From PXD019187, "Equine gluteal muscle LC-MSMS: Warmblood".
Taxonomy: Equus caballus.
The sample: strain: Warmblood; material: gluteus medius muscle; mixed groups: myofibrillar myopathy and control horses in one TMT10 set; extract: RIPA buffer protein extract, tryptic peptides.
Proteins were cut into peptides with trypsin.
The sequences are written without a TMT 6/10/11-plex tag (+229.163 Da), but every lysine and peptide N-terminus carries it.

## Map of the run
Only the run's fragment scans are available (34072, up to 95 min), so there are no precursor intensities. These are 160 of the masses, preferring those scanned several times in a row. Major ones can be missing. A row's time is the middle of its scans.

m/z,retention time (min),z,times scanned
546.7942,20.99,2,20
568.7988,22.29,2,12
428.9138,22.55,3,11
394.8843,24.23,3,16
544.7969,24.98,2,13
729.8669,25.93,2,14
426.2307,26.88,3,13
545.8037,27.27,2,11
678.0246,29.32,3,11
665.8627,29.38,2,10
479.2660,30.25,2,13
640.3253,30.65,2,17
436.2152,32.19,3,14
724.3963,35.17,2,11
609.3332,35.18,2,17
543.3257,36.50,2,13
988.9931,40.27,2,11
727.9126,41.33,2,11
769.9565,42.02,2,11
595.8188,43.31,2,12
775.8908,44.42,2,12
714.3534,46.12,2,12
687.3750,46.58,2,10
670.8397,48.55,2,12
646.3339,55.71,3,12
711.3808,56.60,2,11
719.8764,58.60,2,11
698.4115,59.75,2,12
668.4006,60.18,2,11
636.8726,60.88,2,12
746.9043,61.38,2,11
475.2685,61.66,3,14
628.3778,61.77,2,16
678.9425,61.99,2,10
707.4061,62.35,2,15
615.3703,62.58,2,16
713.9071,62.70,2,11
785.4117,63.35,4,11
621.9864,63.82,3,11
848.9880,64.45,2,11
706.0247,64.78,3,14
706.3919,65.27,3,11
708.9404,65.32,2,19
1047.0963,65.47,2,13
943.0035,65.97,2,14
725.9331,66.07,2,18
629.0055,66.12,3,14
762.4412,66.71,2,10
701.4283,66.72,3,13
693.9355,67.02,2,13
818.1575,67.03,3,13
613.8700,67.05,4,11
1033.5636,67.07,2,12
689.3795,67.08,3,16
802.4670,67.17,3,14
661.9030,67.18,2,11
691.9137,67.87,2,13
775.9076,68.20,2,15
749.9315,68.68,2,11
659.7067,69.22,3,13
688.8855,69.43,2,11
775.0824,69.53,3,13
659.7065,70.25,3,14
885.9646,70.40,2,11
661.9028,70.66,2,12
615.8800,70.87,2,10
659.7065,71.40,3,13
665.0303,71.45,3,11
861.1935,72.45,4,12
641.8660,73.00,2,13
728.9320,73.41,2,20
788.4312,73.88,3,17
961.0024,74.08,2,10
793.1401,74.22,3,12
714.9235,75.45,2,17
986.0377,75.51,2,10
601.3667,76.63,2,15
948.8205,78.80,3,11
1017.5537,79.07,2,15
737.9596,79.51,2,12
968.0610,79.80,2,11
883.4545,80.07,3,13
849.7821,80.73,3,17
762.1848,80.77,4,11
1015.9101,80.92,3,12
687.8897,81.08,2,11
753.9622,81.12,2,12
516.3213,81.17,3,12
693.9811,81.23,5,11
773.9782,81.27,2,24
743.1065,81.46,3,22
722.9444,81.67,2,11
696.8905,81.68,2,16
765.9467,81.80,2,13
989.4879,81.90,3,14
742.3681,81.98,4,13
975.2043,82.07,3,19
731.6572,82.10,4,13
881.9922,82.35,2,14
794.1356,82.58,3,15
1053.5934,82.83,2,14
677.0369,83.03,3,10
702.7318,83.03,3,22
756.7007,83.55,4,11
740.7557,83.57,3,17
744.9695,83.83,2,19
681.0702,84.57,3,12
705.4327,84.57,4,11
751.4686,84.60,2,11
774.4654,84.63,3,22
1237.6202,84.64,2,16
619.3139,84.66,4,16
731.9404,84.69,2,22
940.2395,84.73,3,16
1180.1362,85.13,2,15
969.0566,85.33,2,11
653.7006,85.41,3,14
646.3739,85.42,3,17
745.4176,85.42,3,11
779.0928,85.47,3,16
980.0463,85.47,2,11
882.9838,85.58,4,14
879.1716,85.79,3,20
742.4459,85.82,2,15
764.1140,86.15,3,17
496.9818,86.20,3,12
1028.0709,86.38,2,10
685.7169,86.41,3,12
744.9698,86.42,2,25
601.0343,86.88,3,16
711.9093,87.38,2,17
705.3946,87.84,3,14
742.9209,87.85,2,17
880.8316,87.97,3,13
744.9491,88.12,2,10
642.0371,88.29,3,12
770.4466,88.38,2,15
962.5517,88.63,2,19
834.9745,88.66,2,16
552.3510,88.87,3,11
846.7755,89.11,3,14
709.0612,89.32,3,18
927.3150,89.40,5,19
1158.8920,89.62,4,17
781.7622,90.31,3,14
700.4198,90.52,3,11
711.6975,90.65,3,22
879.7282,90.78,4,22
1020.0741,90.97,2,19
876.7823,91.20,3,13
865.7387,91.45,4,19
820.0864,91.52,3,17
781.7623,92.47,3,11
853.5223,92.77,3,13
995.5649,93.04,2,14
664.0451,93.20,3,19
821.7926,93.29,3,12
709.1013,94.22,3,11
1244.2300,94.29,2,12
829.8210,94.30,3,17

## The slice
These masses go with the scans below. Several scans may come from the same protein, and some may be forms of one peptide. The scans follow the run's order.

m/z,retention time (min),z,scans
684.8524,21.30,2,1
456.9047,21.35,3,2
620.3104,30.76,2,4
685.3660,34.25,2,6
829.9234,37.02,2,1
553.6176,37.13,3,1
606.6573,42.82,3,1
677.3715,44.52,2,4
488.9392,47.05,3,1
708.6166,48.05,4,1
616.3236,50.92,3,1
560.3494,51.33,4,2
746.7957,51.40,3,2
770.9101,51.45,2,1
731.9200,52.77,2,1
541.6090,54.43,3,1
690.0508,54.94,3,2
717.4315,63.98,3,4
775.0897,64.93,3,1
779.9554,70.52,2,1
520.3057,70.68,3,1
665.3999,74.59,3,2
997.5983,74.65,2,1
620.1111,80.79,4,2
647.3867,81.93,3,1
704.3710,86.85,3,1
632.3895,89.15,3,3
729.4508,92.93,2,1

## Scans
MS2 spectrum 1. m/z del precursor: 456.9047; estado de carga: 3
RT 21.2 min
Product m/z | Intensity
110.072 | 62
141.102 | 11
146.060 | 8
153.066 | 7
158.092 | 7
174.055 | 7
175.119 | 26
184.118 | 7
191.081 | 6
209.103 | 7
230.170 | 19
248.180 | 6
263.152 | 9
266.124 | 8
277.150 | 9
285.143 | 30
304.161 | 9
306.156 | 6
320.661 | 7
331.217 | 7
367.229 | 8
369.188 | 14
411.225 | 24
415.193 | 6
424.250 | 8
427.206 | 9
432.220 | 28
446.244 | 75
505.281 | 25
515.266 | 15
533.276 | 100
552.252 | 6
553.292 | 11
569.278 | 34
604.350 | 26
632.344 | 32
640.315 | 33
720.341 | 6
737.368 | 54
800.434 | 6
Fragment ions:
- Imm-H, 110.072
- y1-NH3, 158.092
- y1, 175.119
- internal AH, 209.103
- tag ion, 230.170
- internal HQ, 266.124
- y4++, 285.143
- y2, 304.161
- internal PAH, 306.156
- y5++, 320.661
- b1, 331.217
- y6++, 369.188
- y3-NH3, 415.193
- y3, 432.220
- b2, 446.244
- a3, 505.281
- b3-H2O, 515.266
- b3, 533.276
- y4-NH3, 552.252
- y4, 569.278
- a4, 604.350
- b4, 632.344
- y5, 640.315
- y6-NH3, 720.341
- y6, 737.368
- b6, 800.434
Leading candidate: TDSVPAHQER [very strong, 99%]

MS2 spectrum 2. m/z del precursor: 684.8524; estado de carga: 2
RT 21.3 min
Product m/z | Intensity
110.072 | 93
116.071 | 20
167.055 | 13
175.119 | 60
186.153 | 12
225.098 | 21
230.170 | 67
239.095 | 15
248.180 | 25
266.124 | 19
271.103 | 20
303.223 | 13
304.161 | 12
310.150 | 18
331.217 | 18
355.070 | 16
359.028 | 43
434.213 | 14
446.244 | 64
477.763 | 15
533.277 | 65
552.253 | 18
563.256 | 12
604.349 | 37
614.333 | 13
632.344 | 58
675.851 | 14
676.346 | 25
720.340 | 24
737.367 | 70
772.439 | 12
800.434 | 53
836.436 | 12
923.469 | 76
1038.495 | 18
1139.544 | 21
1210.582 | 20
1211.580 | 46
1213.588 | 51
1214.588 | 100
Same neutral mass as scan 1, at another charge and at about the same time. Shared peaks include scan 1's b1, b2, b3, b4, b6, y1, y2 and y6.
Fragment ions:
- Imm-H, 110.072
- y1, 175.119
- tag ion, 230.170
- internal HQ, 266.124
- a1, 303.223
- y2, 304.161
- b1, 331.217
- internal PAHQ, 434.213
- b2, 446.244
- b3, 533.277
- y4-NH3, 552.253
- internal PAHQE, 563.256
- a4, 604.349
- b4-H2O, 614.333
- b4, 632.344
- precursor-H2O++, 675.851
- precursor-NH3++, 676.346
- y6-NH3, 720.340
- y6, 737.367
- a6, 772.439
- b6, 800.434
- y7, 836.436
- y8, 923.469
- y9, 1038.495
Leading candidate: TDSVPAHQER [very strong, 99%]

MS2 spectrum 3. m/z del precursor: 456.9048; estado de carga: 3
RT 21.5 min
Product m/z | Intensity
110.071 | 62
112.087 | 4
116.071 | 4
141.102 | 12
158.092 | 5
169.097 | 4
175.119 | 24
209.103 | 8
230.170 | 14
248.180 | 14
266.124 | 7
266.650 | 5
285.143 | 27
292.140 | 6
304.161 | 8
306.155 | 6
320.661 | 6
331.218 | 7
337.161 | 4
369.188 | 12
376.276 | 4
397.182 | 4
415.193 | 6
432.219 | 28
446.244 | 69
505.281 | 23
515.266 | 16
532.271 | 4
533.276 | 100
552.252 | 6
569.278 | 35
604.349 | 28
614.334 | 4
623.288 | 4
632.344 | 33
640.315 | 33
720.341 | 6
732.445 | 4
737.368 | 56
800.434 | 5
Same precursor as scan 1 and at about the same time. The peaks in common include scan 1's y2, y3, y4, y4++, y5, y5++, y6 and y6++.
Fragment ions:
- Imm-H, 110.071
- Imm-R-NH3, 112.087
- internal PA-CO, 141.102
- y1-NH3, 158.092
- internal PA, 169.097
- y1, 175.119
- internal AH, 209.103
- tag ion, 230.170
- internal HQ, 266.124
- y4++, 285.143
- y2, 304.161
- internal PAH, 306.155
- y5++, 320.661
- b1, 331.218
- internal AHQ, 337.161
- y6++, 369.188
- y3-NH3, 415.193
- y3, 432.219
- b2, 446.244
- a3, 505.281
- b3-H2O, 515.266
- b3, 533.276
- y4-NH3, 552.252
- y4, 569.278
- a4, 604.349
- b4-H2O, 614.334
- y5-NH3, 623.288
- b4, 632.344
- y5, 640.315
- y6-NH3, 720.341
- y6, 737.368
- b6, 800.434
Leading candidate: TDSVPAHQER [very strong, 99%]

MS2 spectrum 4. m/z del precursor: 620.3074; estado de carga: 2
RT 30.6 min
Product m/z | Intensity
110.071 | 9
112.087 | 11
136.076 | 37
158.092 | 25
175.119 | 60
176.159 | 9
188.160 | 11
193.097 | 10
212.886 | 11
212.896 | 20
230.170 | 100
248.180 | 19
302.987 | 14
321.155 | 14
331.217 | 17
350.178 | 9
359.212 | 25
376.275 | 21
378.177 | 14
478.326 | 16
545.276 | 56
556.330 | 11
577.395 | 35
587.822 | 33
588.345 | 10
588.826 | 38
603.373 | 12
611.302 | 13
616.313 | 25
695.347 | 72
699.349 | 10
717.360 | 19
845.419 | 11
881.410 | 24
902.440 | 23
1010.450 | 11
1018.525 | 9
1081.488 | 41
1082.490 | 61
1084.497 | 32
Fragment ions:
- Imm-R-NH3, 112.087
- Imm-Y, 136.076
- y1-NH3, 158.092
- y1, 175.119
- tag ion, 230.170
- y2-NH3, 321.155
- a1, 331.217
- b1, 359.212
- y3-NH3, 378.177
- b3, 545.276
- precursor-H2O++, 611.302
- b4, 616.313
- y6, 695.347
- b5-H2O, 699.349
- b5, 717.360
- b6, 845.419
- y8, 881.410
- b7, 902.440
Leading candidate: EADATQGYR [very strong, 99%]

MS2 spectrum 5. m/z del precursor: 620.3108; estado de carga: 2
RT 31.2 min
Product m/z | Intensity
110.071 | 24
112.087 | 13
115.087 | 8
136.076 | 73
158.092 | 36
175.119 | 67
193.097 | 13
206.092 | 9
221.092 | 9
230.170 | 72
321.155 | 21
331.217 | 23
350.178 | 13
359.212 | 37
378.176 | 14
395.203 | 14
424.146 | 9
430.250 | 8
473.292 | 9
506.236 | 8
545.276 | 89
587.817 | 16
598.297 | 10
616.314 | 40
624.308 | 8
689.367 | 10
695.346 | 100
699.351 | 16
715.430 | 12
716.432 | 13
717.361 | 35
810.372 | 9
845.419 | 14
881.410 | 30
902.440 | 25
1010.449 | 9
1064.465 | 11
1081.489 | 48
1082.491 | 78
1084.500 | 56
Same precursor as scan 4. Recurring here: that scan's b3, b4, b5, b6, b7, y1, y6 and y8.
Fragment ions:
- Imm-R-NH3, 112.087
- Imm-Y, 136.076
- y1-NH3, 158.092
- y1, 175.119
- internal GY-CO, 193.097
- internal GY, 221.092
- tag ion, 230.170
- y2-NH3, 321.155
- a1, 331.217
- b1, 359.212
- y3-NH3, 378.176
- y3, 395.203
- b2, 430.250
- y4-NH3, 506.236
- b3, 545.276
- b4-H2O, 598.297
- b4, 616.314
- y5, 624.308
- a5, 689.367
- y6, 695.346
- b5-H2O, 699.351
- b5, 717.361
- y7, 810.372
- b6, 845.419
- y8, 881.410
- b7, 902.440
Leading candidate: EADATQGYR [very strong, 99%]

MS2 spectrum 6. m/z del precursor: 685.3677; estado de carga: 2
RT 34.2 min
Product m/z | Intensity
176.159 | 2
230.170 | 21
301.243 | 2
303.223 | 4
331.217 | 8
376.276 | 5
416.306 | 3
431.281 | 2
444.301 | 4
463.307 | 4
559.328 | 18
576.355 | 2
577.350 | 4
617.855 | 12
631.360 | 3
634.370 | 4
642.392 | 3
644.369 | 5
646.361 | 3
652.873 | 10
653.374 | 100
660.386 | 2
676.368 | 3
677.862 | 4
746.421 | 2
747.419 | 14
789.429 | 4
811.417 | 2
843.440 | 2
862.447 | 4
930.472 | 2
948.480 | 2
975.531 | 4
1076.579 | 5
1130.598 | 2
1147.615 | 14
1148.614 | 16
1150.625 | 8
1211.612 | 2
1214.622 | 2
Fragment ions:
- tag ion, 230.170
- a1, 303.223
- b1, 331.217
- y1, 376.276
- a2, 416.306
- b2, 444.301
- y2, 463.307
- b3, 559.328
- y3, 577.350
- b4, 646.361
- precursor-CH4SO++, 653.374
- y4-CH4SO, 660.386
- precursor-H2O++, 676.368
- y5-CH4SO, 747.419
- y5, 811.417
- b6-CH4SO, 843.440
- y6-CH4SO, 862.447
- b7-CH4SO, 930.472
- y7-CH4SO, 975.531
Leading candidate: TLDSM(+15.99)NSK [very strong, 99%]

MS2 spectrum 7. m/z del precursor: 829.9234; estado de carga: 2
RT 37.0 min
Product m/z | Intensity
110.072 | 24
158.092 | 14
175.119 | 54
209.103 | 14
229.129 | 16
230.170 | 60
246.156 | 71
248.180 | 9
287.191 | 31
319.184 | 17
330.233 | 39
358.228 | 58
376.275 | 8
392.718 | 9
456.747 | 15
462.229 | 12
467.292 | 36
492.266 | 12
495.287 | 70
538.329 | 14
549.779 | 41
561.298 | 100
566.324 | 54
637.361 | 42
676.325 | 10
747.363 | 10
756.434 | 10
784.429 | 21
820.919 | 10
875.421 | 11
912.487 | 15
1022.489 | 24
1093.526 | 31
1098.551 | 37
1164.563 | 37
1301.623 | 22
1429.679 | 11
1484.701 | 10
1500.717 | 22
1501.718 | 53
Fragment ions:
- Imm-H, 110.072
- y1-NH3, 158.092
- y1, 175.119
- internal AH, 209.103
- y2-NH3, 229.129
- tag ion, 230.170
- y2, 246.156
- b1, 287.191
- a2, 330.233
- b2, 358.228
- b7++, 456.747
- y4, 462.229
- a3, 467.292
- b8++, 492.266
- b3, 495.287
- a4, 538.329
- b9++, 549.779
- y5, 561.298
- b4, 566.324
- b5, 637.361
- y6, 676.325
- y7, 747.363
- a6, 756.434
- b6, 784.429
- precursor-H2O++, 820.919
- y8, 875.421
- b7, 912.487
- y9, 1022.489
- y10, 1093.526
- b9, 1098.551
- y11, 1164.563
- y12, 1301.623
Leading candidate: GAHAAFQADVSEAR [very strong, 99%]

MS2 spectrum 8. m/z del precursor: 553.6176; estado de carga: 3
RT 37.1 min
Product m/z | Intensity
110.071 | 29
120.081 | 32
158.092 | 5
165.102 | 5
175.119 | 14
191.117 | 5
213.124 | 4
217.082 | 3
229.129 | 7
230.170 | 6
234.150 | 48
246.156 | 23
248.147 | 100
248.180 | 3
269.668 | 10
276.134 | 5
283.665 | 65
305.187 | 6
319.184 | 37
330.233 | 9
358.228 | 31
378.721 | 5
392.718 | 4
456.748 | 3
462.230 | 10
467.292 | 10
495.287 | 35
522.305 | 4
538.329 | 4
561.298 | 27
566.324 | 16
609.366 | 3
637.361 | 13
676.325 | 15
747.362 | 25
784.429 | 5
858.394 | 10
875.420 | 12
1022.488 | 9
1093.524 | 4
The same neutral mass as scan 7, at another charge and at about the same time. Recurring here: scan 7's y2, y4, y5, y6, y7, y8, y9 and y10.
Fragment ions:
- Imm-H, 110.071
- Imm-F, 120.081
- y1-NH3, 158.092
- y1, 175.119
- internal SE, 217.082
- y2-NH3, 229.129
- tag ion, 230.170
- y2, 246.156
- b3++, 248.147
- internal FQ, 276.134
- b4++, 283.665
- b5++, 319.184
- a2, 330.233
- b2, 358.228
- b6++, 392.718
- b7++, 456.748
- y4, 462.230
- a3, 467.292
- b3, 495.287
- a4, 538.329
- y5, 561.298
- b4, 566.324
- a5, 609.366
- b5, 637.361
- y6, 676.325
- y7, 747.362
- b6, 784.429
- y8-NH3, 858.394
- y8, 875.420
- y9, 1022.488
- y10, 1093.524
Leading candidate: GAHAAFQADVSEAR [very strong, 99%]

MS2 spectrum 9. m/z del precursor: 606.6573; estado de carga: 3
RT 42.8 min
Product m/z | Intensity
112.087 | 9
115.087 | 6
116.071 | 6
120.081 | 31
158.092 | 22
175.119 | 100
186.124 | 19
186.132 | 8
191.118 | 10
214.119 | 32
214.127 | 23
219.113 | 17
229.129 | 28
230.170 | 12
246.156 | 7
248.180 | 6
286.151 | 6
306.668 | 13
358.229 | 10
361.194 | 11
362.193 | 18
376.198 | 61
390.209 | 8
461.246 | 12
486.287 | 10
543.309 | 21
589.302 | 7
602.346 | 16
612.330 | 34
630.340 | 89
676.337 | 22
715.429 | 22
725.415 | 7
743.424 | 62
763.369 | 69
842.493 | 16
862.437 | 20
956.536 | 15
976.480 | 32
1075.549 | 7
Fragment ions:
- Imm-R-NH3, 112.087
- y1-NH3, 158.092
- y1, 175.119
- internal VN-CO, 186.124
- internal VN, 214.119
- tag ion, 230.170
- y2-NH3, 286.151
- b2, 358.229
- y3, 390.209
- y4, 461.246
- b3, 486.287
- b4, 543.309
- y5, 589.302
- a5, 602.346
- b5-H2O, 612.330
- b5, 630.340
- y6, 676.337
- a6, 715.429
- b6-H2O, 725.415
- b6, 743.424
- y7, 763.369
- b7, 842.493
- y8, 862.437
- b8, 956.536
- y9, 976.480
- y10, 1075.549
Leading candidate: GAQGSIVNVSSQASQR [very strong, 99%]

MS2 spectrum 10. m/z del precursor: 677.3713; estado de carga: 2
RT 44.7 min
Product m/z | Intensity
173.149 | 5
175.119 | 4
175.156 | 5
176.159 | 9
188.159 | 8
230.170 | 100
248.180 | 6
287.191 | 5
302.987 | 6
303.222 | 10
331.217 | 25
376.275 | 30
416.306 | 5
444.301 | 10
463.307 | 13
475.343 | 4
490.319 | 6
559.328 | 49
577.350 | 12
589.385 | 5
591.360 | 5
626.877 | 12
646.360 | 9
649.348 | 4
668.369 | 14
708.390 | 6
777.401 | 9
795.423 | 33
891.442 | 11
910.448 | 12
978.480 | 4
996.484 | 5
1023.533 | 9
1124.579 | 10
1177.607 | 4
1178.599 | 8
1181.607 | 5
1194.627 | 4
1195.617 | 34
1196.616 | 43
Relative to scan 6, the neutral mass is about 15.99 Da lighter. Shared peaks include that scan's b1, b2, b3, b4, y1, y2 and y3. Moved by the same mass: scan 6's y5 to 795.423.
Fragment ions:
- tag ion, 230.170
- a1, 303.222
- b1, 331.217
- y1, 376.275
- a2, 416.306
- b2, 444.301
- y2, 463.307
- b3, 559.328
- y3, 577.350
- b4, 646.360
- precursor-H2O++, 668.369
- y4, 708.390
- b5, 777.401
- y5, 795.423
- b6, 891.442
- y6, 910.448
- b7, 978.480
- y7, 1023.533
Leading candidate: TLDSMNSK [very strong, 99%]

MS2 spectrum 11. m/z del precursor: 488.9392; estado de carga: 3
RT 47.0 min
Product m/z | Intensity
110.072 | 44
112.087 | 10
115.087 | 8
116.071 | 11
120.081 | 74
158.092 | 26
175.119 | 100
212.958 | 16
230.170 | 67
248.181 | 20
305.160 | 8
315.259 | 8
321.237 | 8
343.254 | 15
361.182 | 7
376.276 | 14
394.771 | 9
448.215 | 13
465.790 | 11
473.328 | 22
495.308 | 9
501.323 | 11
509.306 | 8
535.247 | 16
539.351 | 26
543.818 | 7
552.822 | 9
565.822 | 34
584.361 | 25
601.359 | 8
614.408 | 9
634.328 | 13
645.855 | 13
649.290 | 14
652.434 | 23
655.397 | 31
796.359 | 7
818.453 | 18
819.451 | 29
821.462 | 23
Fragment ions:
- Imm-R-NH3, 112.087
- Imm-F, 120.081
- y1-NH3, 158.092
- y1, 175.119
- tag ion, 230.170
- y3, 361.182
- y4, 448.215
- b6++, 465.790
- b7++, 509.306
- y5, 535.247
- b3-NH3, 539.351
- b8-H2O++, 543.818
- b8++, 552.822
- b10++, 645.855
- y6, 649.290
- b4-NH3, 652.434
- y7, 796.359
Leading candidate: RIGLFNSSADR [very strong, 99%]

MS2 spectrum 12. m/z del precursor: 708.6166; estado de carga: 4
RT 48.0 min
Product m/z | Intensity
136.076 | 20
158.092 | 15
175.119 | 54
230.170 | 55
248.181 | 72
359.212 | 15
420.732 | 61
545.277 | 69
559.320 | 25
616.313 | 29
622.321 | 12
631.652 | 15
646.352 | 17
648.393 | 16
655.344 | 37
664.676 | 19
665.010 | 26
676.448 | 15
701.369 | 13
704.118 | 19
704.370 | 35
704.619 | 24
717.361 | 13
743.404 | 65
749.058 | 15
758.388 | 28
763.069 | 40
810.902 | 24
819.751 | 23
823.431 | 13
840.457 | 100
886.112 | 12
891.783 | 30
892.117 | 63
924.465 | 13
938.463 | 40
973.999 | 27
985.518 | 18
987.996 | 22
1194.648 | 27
Against scan 5, the neutral mass is about 1591.83 Da heavier. Shared peaks include scan 5's b1, b3, b4, b5 and y1.
Fragment ions:
- Imm-Y, 136.076
- y1-NH3, 158.092
- y1, 175.119
- tag ion, 230.170
- b1, 359.212
- y8++, 420.732
- b3, 545.277
- y5, 559.320
- b4, 616.313
- b15+++, 631.652
- y6, 646.352
- b16+++, 664.676
- b16+++ iso1, 665.010
- precursor-H2O++++, 704.118
- precursor-NH3++++, 704.370
- precursor-NH3++++ iso1, 704.619
- b5, 717.361
- y7, 743.404
- b19+++, 758.388
- y21+++, 763.069
- b12-NH3++, 810.902
- b21+++, 819.751
- y8-NH3, 823.431
- y8, 840.457
- b15-NH3++, 938.463
- y18-NH3++, 985.518
- b16-NH3++, 987.996
- y12, 1194.648
Leading candidate: EADATQGYRYPRPASVPPSPSLSR [very strong, 99%]

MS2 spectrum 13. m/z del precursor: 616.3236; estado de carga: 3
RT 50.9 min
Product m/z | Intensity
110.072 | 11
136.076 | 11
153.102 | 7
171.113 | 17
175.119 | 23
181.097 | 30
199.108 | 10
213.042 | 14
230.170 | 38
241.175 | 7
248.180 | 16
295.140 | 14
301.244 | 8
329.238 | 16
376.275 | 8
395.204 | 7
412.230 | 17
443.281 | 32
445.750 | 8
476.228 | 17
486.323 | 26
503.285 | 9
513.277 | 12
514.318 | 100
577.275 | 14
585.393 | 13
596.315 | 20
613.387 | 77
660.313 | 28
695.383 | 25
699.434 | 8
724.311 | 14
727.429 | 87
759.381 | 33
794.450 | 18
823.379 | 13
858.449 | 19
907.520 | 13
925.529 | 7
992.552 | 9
Fragment ions:
- internal AV, 171.113
- y1, 175.119
- internal PT-H2O, 181.097
- internal PT, 199.108
- tag ion, 230.170
- a1, 301.244
- b1, 329.238
- y4-CH4SO, 412.230
- b2, 443.281
- y4, 476.228
- a3, 486.323
- y5-CH4SO, 513.277
- b3, 514.318
- y5, 577.275
- a4, 585.393
- b4, 613.387
- y6-CH4SO, 660.313
- a5, 699.434
- y6, 724.311
- b5, 727.429
- y7-CH4SO, 759.381
- y7, 823.379
- y8-CH4SO, 858.449
- b7-H2O, 907.520
- b7, 925.529
Leading candidate: VNAVNPTVVM(+15.99)TPM(+15.99)GR [very strong, 99%]

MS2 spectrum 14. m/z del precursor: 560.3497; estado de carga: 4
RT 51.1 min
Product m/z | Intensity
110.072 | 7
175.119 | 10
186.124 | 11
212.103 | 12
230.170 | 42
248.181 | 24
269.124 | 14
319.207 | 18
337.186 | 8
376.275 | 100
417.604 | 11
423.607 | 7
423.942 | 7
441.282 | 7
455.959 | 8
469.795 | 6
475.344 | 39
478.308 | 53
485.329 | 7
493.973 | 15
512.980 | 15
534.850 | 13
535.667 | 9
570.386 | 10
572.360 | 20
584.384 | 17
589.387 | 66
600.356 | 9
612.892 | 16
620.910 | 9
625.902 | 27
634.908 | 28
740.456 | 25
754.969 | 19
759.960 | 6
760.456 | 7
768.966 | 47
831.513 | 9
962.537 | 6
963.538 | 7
Fragment ions:
- internal PN, 212.103
- tag ion, 230.170
- internal PNG, 269.124
- b4+++, 319.207
- y1, 376.275
- b7+++, 423.607
- b7+++ iso1, 423.942
- b8+++, 455.959
- b4-NH3++, 469.795
- y2, 475.344
- b4++, 478.308
- b9+++, 493.973
- b10+++, 512.980
- b5++, 534.850
- y3-NH3, 572.360
- b6++, 584.384
- y3, 589.387
- b7-H2O++, 625.902
- b7++, 634.908
- b9++, 740.456
- b10-H2O++, 759.960
- b10-NH3++, 760.456
- b10++, 768.966
Leading candidate: RKPDIVTPNGLNVK [very strong, 98%]

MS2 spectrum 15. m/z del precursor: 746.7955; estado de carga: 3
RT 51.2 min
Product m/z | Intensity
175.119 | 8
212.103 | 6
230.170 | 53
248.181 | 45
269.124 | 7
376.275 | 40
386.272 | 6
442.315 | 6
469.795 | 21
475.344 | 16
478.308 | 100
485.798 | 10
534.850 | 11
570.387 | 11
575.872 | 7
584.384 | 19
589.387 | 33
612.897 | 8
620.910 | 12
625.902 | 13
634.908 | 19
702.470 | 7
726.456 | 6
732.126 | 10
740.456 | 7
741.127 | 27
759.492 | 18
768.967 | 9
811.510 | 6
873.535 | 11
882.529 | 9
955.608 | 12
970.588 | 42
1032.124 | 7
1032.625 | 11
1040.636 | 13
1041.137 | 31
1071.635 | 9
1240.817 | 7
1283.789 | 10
The same neutral mass as scan 14, at another charge and at about the same time. The peaks in common include scan 14's b5++, b6++, b7++, b9++, b10++, y1, y2 and y3.
Fragment ions:
- internal PN, 212.103
- tag ion, 230.170
- internal PNG, 269.124
- y1, 376.275
- b1, 386.272
- b4-NH3++, 469.795
- y2, 475.344
- b4++, 478.308
- y7++, 485.798
- b5++, 534.850
- b6-NH3++, 575.872
- b6++, 584.384
- y3, 589.387
- b7-H2O++, 625.902
- b7++, 634.908
- y4, 702.470
- b9++, 740.456
- precursor-NH3+++, 741.127
- y5, 759.492
- b10++, 768.967
- y6, 873.535
- b12++, 882.529
- b4, 955.608
- y7, 970.588
- y8, 1071.635
- y10, 1283.789
Leading candidate: RKPDIVTPNGLNVK [very strong, 98%]

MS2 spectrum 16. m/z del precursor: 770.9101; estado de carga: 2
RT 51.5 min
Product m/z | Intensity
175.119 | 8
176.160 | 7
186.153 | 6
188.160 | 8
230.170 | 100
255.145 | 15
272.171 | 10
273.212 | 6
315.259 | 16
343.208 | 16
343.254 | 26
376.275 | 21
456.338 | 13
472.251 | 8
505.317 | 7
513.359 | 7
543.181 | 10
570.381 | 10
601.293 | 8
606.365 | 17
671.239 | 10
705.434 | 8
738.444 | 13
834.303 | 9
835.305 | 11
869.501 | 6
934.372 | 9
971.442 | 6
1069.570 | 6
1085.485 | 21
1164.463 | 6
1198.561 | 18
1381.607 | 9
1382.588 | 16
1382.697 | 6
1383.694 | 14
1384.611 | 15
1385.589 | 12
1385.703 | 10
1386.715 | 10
Fragment ions:
- y1, 175.119
- tag ion, 230.170
- y2-NH3, 255.145
- y2, 272.171
- a1, 315.259
- y3, 343.208
- b1, 343.254
- b2, 456.338
- y4, 472.251
- b3, 513.359
- b4, 570.381
- y5, 601.293
- y9, 971.442
- b9, 1069.570
- y11, 1085.485
- y12, 1198.561
Leading candidate: LLGGPGSEEEAPR [very strong, 99%]

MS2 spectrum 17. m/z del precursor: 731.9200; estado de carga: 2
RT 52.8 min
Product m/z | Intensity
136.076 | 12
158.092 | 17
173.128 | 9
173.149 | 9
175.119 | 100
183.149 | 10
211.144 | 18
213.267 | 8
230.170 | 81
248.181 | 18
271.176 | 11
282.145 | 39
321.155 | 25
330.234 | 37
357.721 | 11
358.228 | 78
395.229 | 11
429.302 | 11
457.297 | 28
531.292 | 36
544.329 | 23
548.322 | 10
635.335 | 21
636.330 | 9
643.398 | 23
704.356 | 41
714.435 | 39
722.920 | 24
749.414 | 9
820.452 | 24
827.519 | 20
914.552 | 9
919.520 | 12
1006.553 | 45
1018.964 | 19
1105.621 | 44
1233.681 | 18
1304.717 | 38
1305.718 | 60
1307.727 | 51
Fragment ions:
- y1-NH3, 158.092
- y1, 175.119
- tag ion, 230.170
- y2-NH3, 271.176
- a1, 330.234
- b1, 358.228
- a2, 429.302
- b2, 457.297
- y5-H2O, 531.292
- b3, 544.329
- y6, 636.330
- b4, 643.398
- b5, 714.435
- precursor-H2O++, 722.920
- y7, 749.414
- y8, 820.452
- b6, 827.519
- b7, 914.552
- y9, 919.520
- y10, 1006.553
- y11, 1105.621
Leading candidate: QVSVALSSSSIR [very strong, 99%]

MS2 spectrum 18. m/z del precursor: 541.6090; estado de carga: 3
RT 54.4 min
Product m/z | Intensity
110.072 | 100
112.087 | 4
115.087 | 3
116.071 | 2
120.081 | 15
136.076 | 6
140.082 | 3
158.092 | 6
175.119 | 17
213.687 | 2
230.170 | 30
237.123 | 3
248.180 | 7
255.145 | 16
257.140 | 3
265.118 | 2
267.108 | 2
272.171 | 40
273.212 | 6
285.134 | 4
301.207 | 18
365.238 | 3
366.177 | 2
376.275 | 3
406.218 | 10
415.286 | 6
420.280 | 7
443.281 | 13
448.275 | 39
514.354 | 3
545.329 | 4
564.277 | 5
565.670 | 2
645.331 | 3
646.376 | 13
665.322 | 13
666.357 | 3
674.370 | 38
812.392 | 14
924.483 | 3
Fragment ions:
- Imm-H, 110.072
- Imm-R-NH3, 112.087
- Imm-F, 120.081
- Imm-Y, 136.076
- y1-NH3, 158.092
- y1, 175.119
- tag ion, 230.170
- internal TY-CO, 237.123
- y2-NH3, 255.145
- internal HF-CO, 257.140
- internal TY, 265.118
- internal EH, 267.108
- y2, 272.171
- a1, 273.212
- internal HF, 285.134
- b1, 301.207
- b5++, 406.218
- a2, 420.280
- b2, 448.275
- b3, 545.329
- y4, 564.277
- a4, 646.376
- y5, 665.322
- b4, 674.370
- y6, 812.392
Leading candidate: AFPEHFTYEPR [very strong, 99%]

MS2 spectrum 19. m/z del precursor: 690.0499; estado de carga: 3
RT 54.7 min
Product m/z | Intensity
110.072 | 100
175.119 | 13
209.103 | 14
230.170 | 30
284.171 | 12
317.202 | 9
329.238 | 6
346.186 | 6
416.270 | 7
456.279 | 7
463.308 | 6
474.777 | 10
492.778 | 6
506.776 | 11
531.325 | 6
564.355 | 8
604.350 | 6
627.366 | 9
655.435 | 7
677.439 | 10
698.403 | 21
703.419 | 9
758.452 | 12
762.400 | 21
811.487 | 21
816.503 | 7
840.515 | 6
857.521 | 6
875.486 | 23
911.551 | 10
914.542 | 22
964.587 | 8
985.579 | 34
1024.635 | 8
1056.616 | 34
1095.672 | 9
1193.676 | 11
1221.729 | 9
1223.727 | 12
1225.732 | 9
Fragment ions:
- Imm-H, 110.072
- y1, 175.119
- internal HA, 209.103
- tag ion, 230.170
- b1, 317.202
- b7++, 506.776
- y5, 531.325
- b4-CH4SO, 627.366
- b5-CH4SO, 698.403
- y7, 758.452
- b5, 762.400
- b6-CH4SO, 811.487
- y8, 857.521
- b6, 875.486
- y9, 914.542
- y10, 985.579
- y11, 1056.616
- y12, 1193.676
Leading candidate: SM(+15.99)VQALHAAGVQVVAVSR [very strong, 98%]

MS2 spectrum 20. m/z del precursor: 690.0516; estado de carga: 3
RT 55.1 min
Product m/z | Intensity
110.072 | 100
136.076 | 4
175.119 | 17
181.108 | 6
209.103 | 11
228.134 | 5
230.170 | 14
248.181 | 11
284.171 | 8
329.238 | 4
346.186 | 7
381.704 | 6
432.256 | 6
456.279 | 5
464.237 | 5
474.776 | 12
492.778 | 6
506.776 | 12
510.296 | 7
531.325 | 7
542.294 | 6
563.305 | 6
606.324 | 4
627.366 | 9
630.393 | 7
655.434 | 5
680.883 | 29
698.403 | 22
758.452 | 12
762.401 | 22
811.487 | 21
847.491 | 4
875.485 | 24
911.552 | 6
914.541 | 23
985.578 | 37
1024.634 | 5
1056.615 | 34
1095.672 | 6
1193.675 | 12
The same precursor as scan 19 and at about the same time. Shared peaks include scan 19's b7++, y1, y5, y7, y9, y10, y11 and y12.
Fragment ions:
- Imm-H, 110.072
- y1, 175.119
- internal HA-CO, 181.108
- internal HA, 209.103
- internal VQ, 228.134
- tag ion, 230.170
- y4, 432.256
- b2, 464.237
- b7++, 506.776
- y5, 531.325
- b8++, 542.294
- b3, 563.305
- b10++, 606.324
- b4-CH4SO, 627.366
- y6, 630.393
- y14-NH3++, 680.883
- b5-CH4SO, 698.403
- y7, 758.452
- b5, 762.401
- b6-CH4SO, 811.487
- a6, 847.491
- b6, 875.485
- y9, 914.541
- y10, 985.578
- y11, 1056.615
- y12, 1193.675
Leading candidate: SM(+15.99)VQALHAAGVQVVAVSR [very strong, 99%]

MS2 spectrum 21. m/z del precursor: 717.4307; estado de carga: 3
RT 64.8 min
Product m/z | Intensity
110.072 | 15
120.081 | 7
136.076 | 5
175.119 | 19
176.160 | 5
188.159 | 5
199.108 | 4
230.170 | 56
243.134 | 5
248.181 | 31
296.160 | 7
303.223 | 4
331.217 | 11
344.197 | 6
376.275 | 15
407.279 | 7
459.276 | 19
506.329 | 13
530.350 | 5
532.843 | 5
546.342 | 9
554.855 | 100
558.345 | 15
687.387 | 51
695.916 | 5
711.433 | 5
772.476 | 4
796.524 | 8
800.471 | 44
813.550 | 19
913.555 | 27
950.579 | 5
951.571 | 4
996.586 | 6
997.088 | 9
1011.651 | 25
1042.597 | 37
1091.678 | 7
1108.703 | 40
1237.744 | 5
Fragment ions:
- y1, 175.119
- internal PT, 199.108
- tag ion, 230.170
- internal EL, 243.134
- internal PPT, 296.160
- a1, 303.223
- b1, 331.217
- y5++, 407.279
- b2, 459.276
- y7++, 506.329
- a3, 530.350
- y8-NH3++, 546.342
- y8++, 554.855
- b3, 558.345
- b4, 687.387
- precursor-H2O+++, 711.433
- a5, 772.476
- y5-NH3, 796.524
- b5, 800.471
- y5, 813.550
- b6, 913.555
- y7, 1011.651
- b7, 1042.597
- y8-NH3, 1091.678
- y8, 1108.703
- y9, 1237.744
Leading candidate: TQVELLEPPTPALKR [very strong, 99%]

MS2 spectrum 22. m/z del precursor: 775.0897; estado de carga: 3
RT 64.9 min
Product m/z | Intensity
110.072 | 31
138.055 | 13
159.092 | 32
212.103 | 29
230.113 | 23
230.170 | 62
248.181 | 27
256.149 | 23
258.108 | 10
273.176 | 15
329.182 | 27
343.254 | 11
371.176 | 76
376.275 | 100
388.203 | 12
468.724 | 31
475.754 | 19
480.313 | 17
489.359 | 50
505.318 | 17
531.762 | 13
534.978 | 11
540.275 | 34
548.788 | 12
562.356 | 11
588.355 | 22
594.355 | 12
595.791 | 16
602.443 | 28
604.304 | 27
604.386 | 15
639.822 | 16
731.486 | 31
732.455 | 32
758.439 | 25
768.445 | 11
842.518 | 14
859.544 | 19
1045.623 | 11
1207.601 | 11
Fragment ions:
- Imm-H, 110.072
- Imm-W, 159.092
- internal EQ-CO, 230.113
- tag ion, 230.170
- internal EQ, 258.108
- b1, 343.254
- y1, 376.275
- b6++, 475.754
- b2, 480.313
- y2, 489.359
- b7-NH3++, 531.762
- b7++, 540.275
- b3, 594.355
- b8-NH3++, 595.791
- y3, 602.443
- b8++, 604.304
- b9++, 639.822
- y4, 731.486
- y5-NH3, 842.518
- y5, 859.544
- y6, 1045.623
- b8, 1207.601
Leading candidate: IHNQNNEQAWQEILK [very strong, 99%]

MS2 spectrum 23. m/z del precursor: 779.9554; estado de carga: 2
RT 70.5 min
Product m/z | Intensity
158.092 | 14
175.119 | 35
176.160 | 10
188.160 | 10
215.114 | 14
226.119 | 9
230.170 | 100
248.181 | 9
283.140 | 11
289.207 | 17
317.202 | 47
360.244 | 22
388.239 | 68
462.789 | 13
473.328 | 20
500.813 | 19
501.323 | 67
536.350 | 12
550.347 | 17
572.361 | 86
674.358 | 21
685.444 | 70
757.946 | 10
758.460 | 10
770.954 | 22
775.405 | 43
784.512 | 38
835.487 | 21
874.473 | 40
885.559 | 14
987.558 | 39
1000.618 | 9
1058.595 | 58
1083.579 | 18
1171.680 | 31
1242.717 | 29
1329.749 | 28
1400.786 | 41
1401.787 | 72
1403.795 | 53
Fragment ions:
- y1-NH3, 158.092
- y1, 175.119
- y2-NH3, 215.114
- tag ion, 230.170
- a1, 289.207
- b1, 317.202
- a2, 360.244
- b2, 388.239
- a3, 473.328
- b3, 501.323
- b4, 572.361
- y8, 674.358
- b5, 685.444
- precursor-H2O++, 770.954
- y9, 775.405
- b6, 784.512
- y10, 874.473
- b7, 885.559
- y11, 987.558
- y12, 1058.595
- y13, 1171.680
- y14, 1242.717
Leading candidate: SALALVTGAGSGIGR [very strong, 99%]

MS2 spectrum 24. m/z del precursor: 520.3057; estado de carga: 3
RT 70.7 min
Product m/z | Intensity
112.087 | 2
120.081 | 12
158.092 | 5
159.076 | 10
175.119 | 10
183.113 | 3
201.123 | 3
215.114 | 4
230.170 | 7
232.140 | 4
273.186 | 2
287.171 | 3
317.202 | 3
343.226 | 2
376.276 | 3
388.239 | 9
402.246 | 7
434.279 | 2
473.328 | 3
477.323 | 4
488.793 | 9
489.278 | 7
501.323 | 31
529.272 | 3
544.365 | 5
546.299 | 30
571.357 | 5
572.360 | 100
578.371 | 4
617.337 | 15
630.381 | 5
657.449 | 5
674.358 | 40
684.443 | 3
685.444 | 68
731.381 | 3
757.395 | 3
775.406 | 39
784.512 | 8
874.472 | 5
Same neutral mass as scan 23, at another charge and at about the same time. Recurring here: scan 23's b3, b4, b5, b6, y1, y8, y9 and y10.
Fragment ions:
- Imm-R-NH3, 112.087
- y1-NH3, 158.092
- internal TG, 159.076
- y1, 175.119
- internal VT-H2O, 183.113
- internal VT, 201.123
- y2-NH3, 215.114
- tag ion, 230.170
- y2, 232.140
- b1, 317.202
- b2, 388.239
- y4, 402.246
- a3, 473.328
- y5, 489.278
- b3, 501.323
- y6-NH3, 529.272
- a4, 544.365
- y6, 546.299
- b4, 572.360
- y7, 617.337
- a5, 657.449
- y8, 674.358
- b5, 685.444
- y9-H2O, 757.395
- y9, 775.406
- b6, 784.512
- y10, 874.472
Leading candidate: SALALVTGAGSGIGR [very strong, 99%]

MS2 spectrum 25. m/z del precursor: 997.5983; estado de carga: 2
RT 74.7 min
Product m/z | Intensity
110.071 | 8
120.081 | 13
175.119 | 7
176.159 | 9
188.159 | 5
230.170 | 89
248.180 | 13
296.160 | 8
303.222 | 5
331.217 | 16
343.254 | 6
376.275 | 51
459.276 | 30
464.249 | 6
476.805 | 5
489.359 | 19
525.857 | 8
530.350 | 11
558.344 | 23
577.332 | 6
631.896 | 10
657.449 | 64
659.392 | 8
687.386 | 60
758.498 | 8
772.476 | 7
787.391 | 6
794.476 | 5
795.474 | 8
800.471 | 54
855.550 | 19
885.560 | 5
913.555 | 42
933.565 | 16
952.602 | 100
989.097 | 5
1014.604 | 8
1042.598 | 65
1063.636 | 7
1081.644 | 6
Against scan 21, this peptide measures about 156.09 Da lighter. Shared peaks include scan 21's b1, b2, b3, b4, b5, b6 and b7. Moved by the same mass, divided by the ion's charge: scan 21's y5 to 657.449 (y4 here), y7 to 855.550 (y6 here), y8 to 952.602 (y7 here), y8++ to 476.805 (y7++ here), y9 to 1081.644 (y8 here).
Fragment ions:
- tag ion, 230.170
- internal PPT, 296.160
- a1, 303.222
- b1, 331.217
- y1, 376.275
- b2, 459.276
- internal PPTPA, 464.249
- y7++, 476.805
- y2, 489.359
- a3, 530.350
- b3, 558.344
- internal PPTPAL, 577.332
- y4, 657.449
- a4, 659.392
- b4, 687.386
- y5, 758.498
- a5, 772.476
- b5, 800.471
- y6, 855.550
- a6, 885.560
- b6, 913.555
- y7, 952.602
- a7, 1014.604
- b7, 1042.598
- y8-H2O, 1063.636
- y8, 1081.644
Leading candidate: TQVELLEPPTPALK [very strong, 99%]

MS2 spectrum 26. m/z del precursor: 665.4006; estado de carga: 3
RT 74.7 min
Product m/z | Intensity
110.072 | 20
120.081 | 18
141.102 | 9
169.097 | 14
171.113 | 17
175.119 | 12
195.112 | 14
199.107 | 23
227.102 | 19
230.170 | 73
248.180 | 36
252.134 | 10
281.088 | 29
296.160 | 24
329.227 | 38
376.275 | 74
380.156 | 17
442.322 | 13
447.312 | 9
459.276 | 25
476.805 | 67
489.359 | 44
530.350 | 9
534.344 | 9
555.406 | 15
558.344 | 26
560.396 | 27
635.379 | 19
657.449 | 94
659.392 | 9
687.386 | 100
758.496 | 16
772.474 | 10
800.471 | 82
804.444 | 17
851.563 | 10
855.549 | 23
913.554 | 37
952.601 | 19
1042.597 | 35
The same neutral mass as scan 25, at another charge and at about the same time. The peaks in common include that scan's b7, y1, y2, y4, y5, y6, y7 and y7++.
Fragment ions:
- internal PA-CO, 141.102
- internal PA, 169.097
- internal PT-CO, 171.113
- internal PP, 195.112
- internal PT, 199.107
- internal EP, 227.102
- tag ion, 230.170
- internal PPT, 296.160
- y4++, 329.227
- y1, 376.275
- b2, 459.276
- y7++, 476.805
- y2, 489.359
- a3, 530.350
- b3, 558.344
- y3, 560.396
- y4, 657.449
- precursor-H2O+++, 659.392
- b4, 687.386
- y5, 758.496
- a5, 772.474
- b5, 800.471
- y6, 855.549
- b6, 913.554
- y7, 952.601
- b7, 1042.597
Leading candidate: TQVELLEPPTPALK [very strong, 99%]

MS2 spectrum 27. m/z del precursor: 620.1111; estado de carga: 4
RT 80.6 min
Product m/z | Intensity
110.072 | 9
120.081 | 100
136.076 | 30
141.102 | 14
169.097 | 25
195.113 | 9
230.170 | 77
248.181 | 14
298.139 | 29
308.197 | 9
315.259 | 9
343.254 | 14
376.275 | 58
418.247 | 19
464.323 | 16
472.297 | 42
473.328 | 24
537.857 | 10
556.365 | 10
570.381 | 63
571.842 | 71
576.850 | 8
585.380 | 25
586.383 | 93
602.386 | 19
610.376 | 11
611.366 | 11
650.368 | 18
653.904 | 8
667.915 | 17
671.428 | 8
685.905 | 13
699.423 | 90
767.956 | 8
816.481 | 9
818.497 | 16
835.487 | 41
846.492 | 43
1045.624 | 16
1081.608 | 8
Fragment ions:
- Imm-F, 120.081
- Imm-Y, 136.076
- internal PA-CO, 141.102
- internal PA, 169.097
- internal PP, 195.113
- tag ion, 230.170
- internal PAE, 298.139
- a1, 315.259
- b1, 343.254
- y1, 376.275
- y4++, 464.323
- b2, 472.297
- y2, 473.328
- y5++, 537.857
- y3, 570.381
- b3, 585.380
- y6++, 586.383
- internal PFK, 602.386
- y7++, 667.915
- a4, 671.428
- b4, 699.423
- y9++, 767.956
- y10++, 816.481
- a5, 818.497
- b5, 846.492
Leading candidate: IEINFPAEYPFKPPK [very strong, 99%]

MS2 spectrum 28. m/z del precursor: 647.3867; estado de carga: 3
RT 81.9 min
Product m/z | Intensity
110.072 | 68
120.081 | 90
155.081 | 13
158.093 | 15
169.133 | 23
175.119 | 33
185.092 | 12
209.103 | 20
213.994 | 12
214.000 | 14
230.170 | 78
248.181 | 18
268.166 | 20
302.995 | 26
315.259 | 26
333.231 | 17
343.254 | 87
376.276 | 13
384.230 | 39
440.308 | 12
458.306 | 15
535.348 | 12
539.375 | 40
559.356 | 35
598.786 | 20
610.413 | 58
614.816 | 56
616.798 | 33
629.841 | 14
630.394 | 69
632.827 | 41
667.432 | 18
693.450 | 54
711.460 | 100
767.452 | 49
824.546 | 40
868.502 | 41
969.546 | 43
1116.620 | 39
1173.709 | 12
Fragment ions:
- Imm-H, 110.072
- Imm-F, 120.081
- y1-NH3, 158.093
- y1, 175.119
- internal HA, 209.103
- tag ion, 230.170
- internal PVA, 268.166
- a1, 315.259
- b1, 343.254
- y7++, 384.230
- b2, 440.308
- y4, 458.306
- b3, 539.375
- y5, 559.356
- b4, 610.413
- y6, 630.394
- b5-H2O, 693.450
- b5, 711.460
- y7, 767.452
- b6, 824.546
- y8, 868.502
- y9, 969.546
- y10, 1116.620
- b9, 1173.709
Leading candidate: LPVATIFTTHATLLGR [very strong, 99%]

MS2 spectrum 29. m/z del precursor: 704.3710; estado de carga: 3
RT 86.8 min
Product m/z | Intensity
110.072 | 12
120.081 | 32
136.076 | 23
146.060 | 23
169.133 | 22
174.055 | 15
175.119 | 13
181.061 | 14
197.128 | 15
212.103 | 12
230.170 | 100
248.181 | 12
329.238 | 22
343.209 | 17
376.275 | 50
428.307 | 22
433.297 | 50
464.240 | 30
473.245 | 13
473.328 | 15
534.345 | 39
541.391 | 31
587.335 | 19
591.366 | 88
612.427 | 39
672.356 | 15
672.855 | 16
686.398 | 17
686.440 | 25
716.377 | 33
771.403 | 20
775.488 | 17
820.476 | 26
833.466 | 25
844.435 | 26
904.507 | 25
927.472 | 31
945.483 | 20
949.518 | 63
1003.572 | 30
Fragment ions:
- Imm-F, 120.081
- y1, 175.119
- tag ion, 230.170
- b1, 329.238
- y3, 343.209
- b4, 587.335
- y6-CH4SO, 686.398
- b5, 716.377
- y7-CH4SO, 833.466
- b6, 844.435
- y8-CH4SO, 904.507
- b7-H2O, 927.472
- b7, 945.483
- y9-CH4SO, 1003.572
Leading candidate: VNGSEQTVVAFFIM(+15.99)PAR [strong, 90%]

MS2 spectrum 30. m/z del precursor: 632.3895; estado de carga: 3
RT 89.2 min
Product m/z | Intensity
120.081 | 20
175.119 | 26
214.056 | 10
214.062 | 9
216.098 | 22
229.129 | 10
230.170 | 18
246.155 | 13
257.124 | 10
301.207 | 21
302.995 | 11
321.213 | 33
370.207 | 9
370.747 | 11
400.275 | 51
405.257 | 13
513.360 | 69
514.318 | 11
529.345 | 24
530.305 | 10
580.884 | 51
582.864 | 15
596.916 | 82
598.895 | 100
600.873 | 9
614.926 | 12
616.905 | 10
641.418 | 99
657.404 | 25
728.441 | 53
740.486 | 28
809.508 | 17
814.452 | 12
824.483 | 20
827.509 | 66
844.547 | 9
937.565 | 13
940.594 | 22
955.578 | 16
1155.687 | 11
Fragment ions:
- y1, 175.119
- internal SQ, 216.098
- y2-NH3, 229.129
- tag ion, 230.170
- y2, 246.155
- internal AQG, 257.124
- b1, 301.207
- internal AQGL, 370.207
- b2, 400.275
- b3, 513.360
- y5, 529.345
- b4, 641.418
- y6, 657.404
- y7, 728.441
- b5, 740.486
- b6-H2O, 809.508
- b7-H2O, 937.565
- y9, 940.594
- b7, 955.578
- y11, 1155.687
Leading candidate: AVIQVSQIVAQGLIAR [very strong, 99%]
Probably mixed in: NLGPVNFLVNAAGINR (3+), giving b3 514.318, y5 530.305, y8 814.452, b6 824.483

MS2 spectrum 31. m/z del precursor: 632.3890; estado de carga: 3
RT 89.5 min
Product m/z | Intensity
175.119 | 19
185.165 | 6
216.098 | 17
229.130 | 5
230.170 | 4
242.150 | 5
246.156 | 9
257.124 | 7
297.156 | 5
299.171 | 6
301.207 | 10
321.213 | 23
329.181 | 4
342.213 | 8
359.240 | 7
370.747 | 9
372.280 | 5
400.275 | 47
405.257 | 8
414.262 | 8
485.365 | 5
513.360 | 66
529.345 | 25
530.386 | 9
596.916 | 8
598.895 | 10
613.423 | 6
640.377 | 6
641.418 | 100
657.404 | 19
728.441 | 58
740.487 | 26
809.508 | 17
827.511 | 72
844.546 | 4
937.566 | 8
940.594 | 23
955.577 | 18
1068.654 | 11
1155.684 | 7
Same precursor as scan 30 and at about the same time. The peaks in common include that scan's b7, y1, y2, y5, y6, y7, y9 and y11.
Fragment ions:
- y1, 175.119
- internal SQ, 216.098
- y2-NH3, 229.130
- tag ion, 230.170
- internal IQ, 242.150
- y2, 246.156
- internal AQG, 257.124
- internal VAQ, 299.171
- b1, 301.207
- internal SQI, 329.181
- y3-NH3, 342.213
- y3, 359.240
- a2, 372.280
- b2, 400.275
- y8++, 414.262
- a3, 485.365
- b3, 513.360
- y5, 529.345
- a4, 613.423
- y6-NH3, 640.377
- b4, 641.418
- y6, 657.404
- y7, 728.441
- b5, 740.487
- b6-H2O, 809.508
- b6, 827.511
- b7-H2O, 937.566
- y9, 940.594
- b7, 955.577
- b8, 1068.654
- y11, 1155.684
Leading candidate: AVIQVSQIVAQGLIAR [very strong, 99%]

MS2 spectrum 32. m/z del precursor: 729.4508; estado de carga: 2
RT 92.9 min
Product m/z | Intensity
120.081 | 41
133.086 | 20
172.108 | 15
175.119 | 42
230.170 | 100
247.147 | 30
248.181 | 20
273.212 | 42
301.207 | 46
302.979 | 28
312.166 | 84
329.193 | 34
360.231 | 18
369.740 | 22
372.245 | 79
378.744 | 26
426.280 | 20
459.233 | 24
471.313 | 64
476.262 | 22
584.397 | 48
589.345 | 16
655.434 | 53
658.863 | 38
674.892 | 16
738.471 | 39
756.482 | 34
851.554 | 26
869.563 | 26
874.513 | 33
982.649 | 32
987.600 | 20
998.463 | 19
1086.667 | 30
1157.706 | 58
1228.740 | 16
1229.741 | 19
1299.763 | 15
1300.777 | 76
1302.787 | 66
Fragment ions:
- Imm-F, 120.081
- y1, 175.119
- tag ion, 230.170
- a1, 273.212
- b1, 301.207
- y3-NH3, 312.166
- y3, 329.193
- b2, 372.245
- y4-NH3, 459.233
- b3, 471.313
- y4, 476.262
- b4, 584.397
- y5, 589.345
- b5, 655.434
- b6-H2O, 738.471
- b6, 756.482
- b7-H2O, 851.554
- b7, 869.563
- y8, 874.513
- b8, 982.649
- y9, 987.600
- y10, 1086.667
- y11, 1157.706
Leading candidate: AAVLATLLFPGR [very strong, 99%]

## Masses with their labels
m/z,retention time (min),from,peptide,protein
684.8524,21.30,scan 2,TDSVPAHQER,HCCS
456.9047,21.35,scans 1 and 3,TDSVPAHQER,HCCS
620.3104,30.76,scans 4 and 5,EADATQGYR,GYS1
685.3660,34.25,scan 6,TLDSM(+15.99)NSK,GYS1
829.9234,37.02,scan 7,GAHAAFQADVSEAR,HSD17B8
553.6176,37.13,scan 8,GAHAAFQADVSEAR,HSD17B8
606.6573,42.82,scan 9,GAQGSIVNVSSQASQR,DCXR
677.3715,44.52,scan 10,TLDSMNSK,GYS1
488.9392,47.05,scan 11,RIGLFNSSADR,GYS1
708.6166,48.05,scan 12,EADATQGYRYPRPASVPPSPSLSR,GYS1
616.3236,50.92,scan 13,VNAVNPTVVM(+15.99)TPM(+15.99)GR,DCXR
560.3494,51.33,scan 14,RKPDIVTPNGLNVK,GYS1
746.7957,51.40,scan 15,RKPDIVTPNGLNVK,GYS1
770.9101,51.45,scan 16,LLGGPGSEEEAPR,HSD17B8
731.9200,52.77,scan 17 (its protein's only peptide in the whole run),QVSVALSSSSIR,NUDCD3 (rests on one peptide)
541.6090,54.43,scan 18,AFPEHFTYEPR,GYS1
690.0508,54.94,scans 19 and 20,SM(+15.99)VQALHAAGVQVVAVSR,DCXR
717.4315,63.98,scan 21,TQVELLEPPTPALKR,GYS1
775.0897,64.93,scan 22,IHNQNNEQAWQEILK,HCCS
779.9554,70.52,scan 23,SALALVTGAGSGIGR,HSD17B8
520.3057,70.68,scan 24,SALALVTGAGSGIGR,HSD17B8
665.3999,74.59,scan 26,TQVELLEPPTPALK,GYS1
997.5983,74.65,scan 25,TQVELLEPPTPALK,GYS1
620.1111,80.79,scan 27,IEINFPAEYPFKPPK,E2 ubiquitin-conjugating enzyme (K9K1Z6)
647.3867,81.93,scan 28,LPVATIFTTHATLLGR,GYS1
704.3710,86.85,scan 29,VNGSEQTVVAFFIM(+15.99)PAR,GYS1
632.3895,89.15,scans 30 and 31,AVIQVSQIVAQGLIAR,DCXR
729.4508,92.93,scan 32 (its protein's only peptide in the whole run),AAVLATLLFPGR,APIP (rests on one peptide)

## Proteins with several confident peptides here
- Scans 1, 2, 3 and 22: 2 peptides of Holocytochrome c-type synthase (HCCS, F6YF82). These scans cover residues 92-101 and 195-209 of its 310 residues.
- Scans 4, 5, 6, 10, 11, 12, 14, 15, 18, 21, 25, 26, 28 and 29: 10 peptides of Glycogen [starch] synthase (GYS1, A0A9L0R5Z0). These scans cover residues 164-186, 285-300, 361-374, 444-460, 551-561 and 705-739 of its 776 residues.
- Scans 7, 8, 16, 23 and 24: 3 peptides of (3R)-3-hydroxyacyl-CoA dehydrogenase (HSD17B8, F6ZN64). These scans cover residues 9-23 and 52-78 of its 259 residues.
- Scans 9, 13, 19, 20, 30 and 31: 4 peptides of L-xylulose reductase (DCXR, F6ZAZ2). These scans cover residues 22-39, 110-141 and 174-188 of its 225 residues.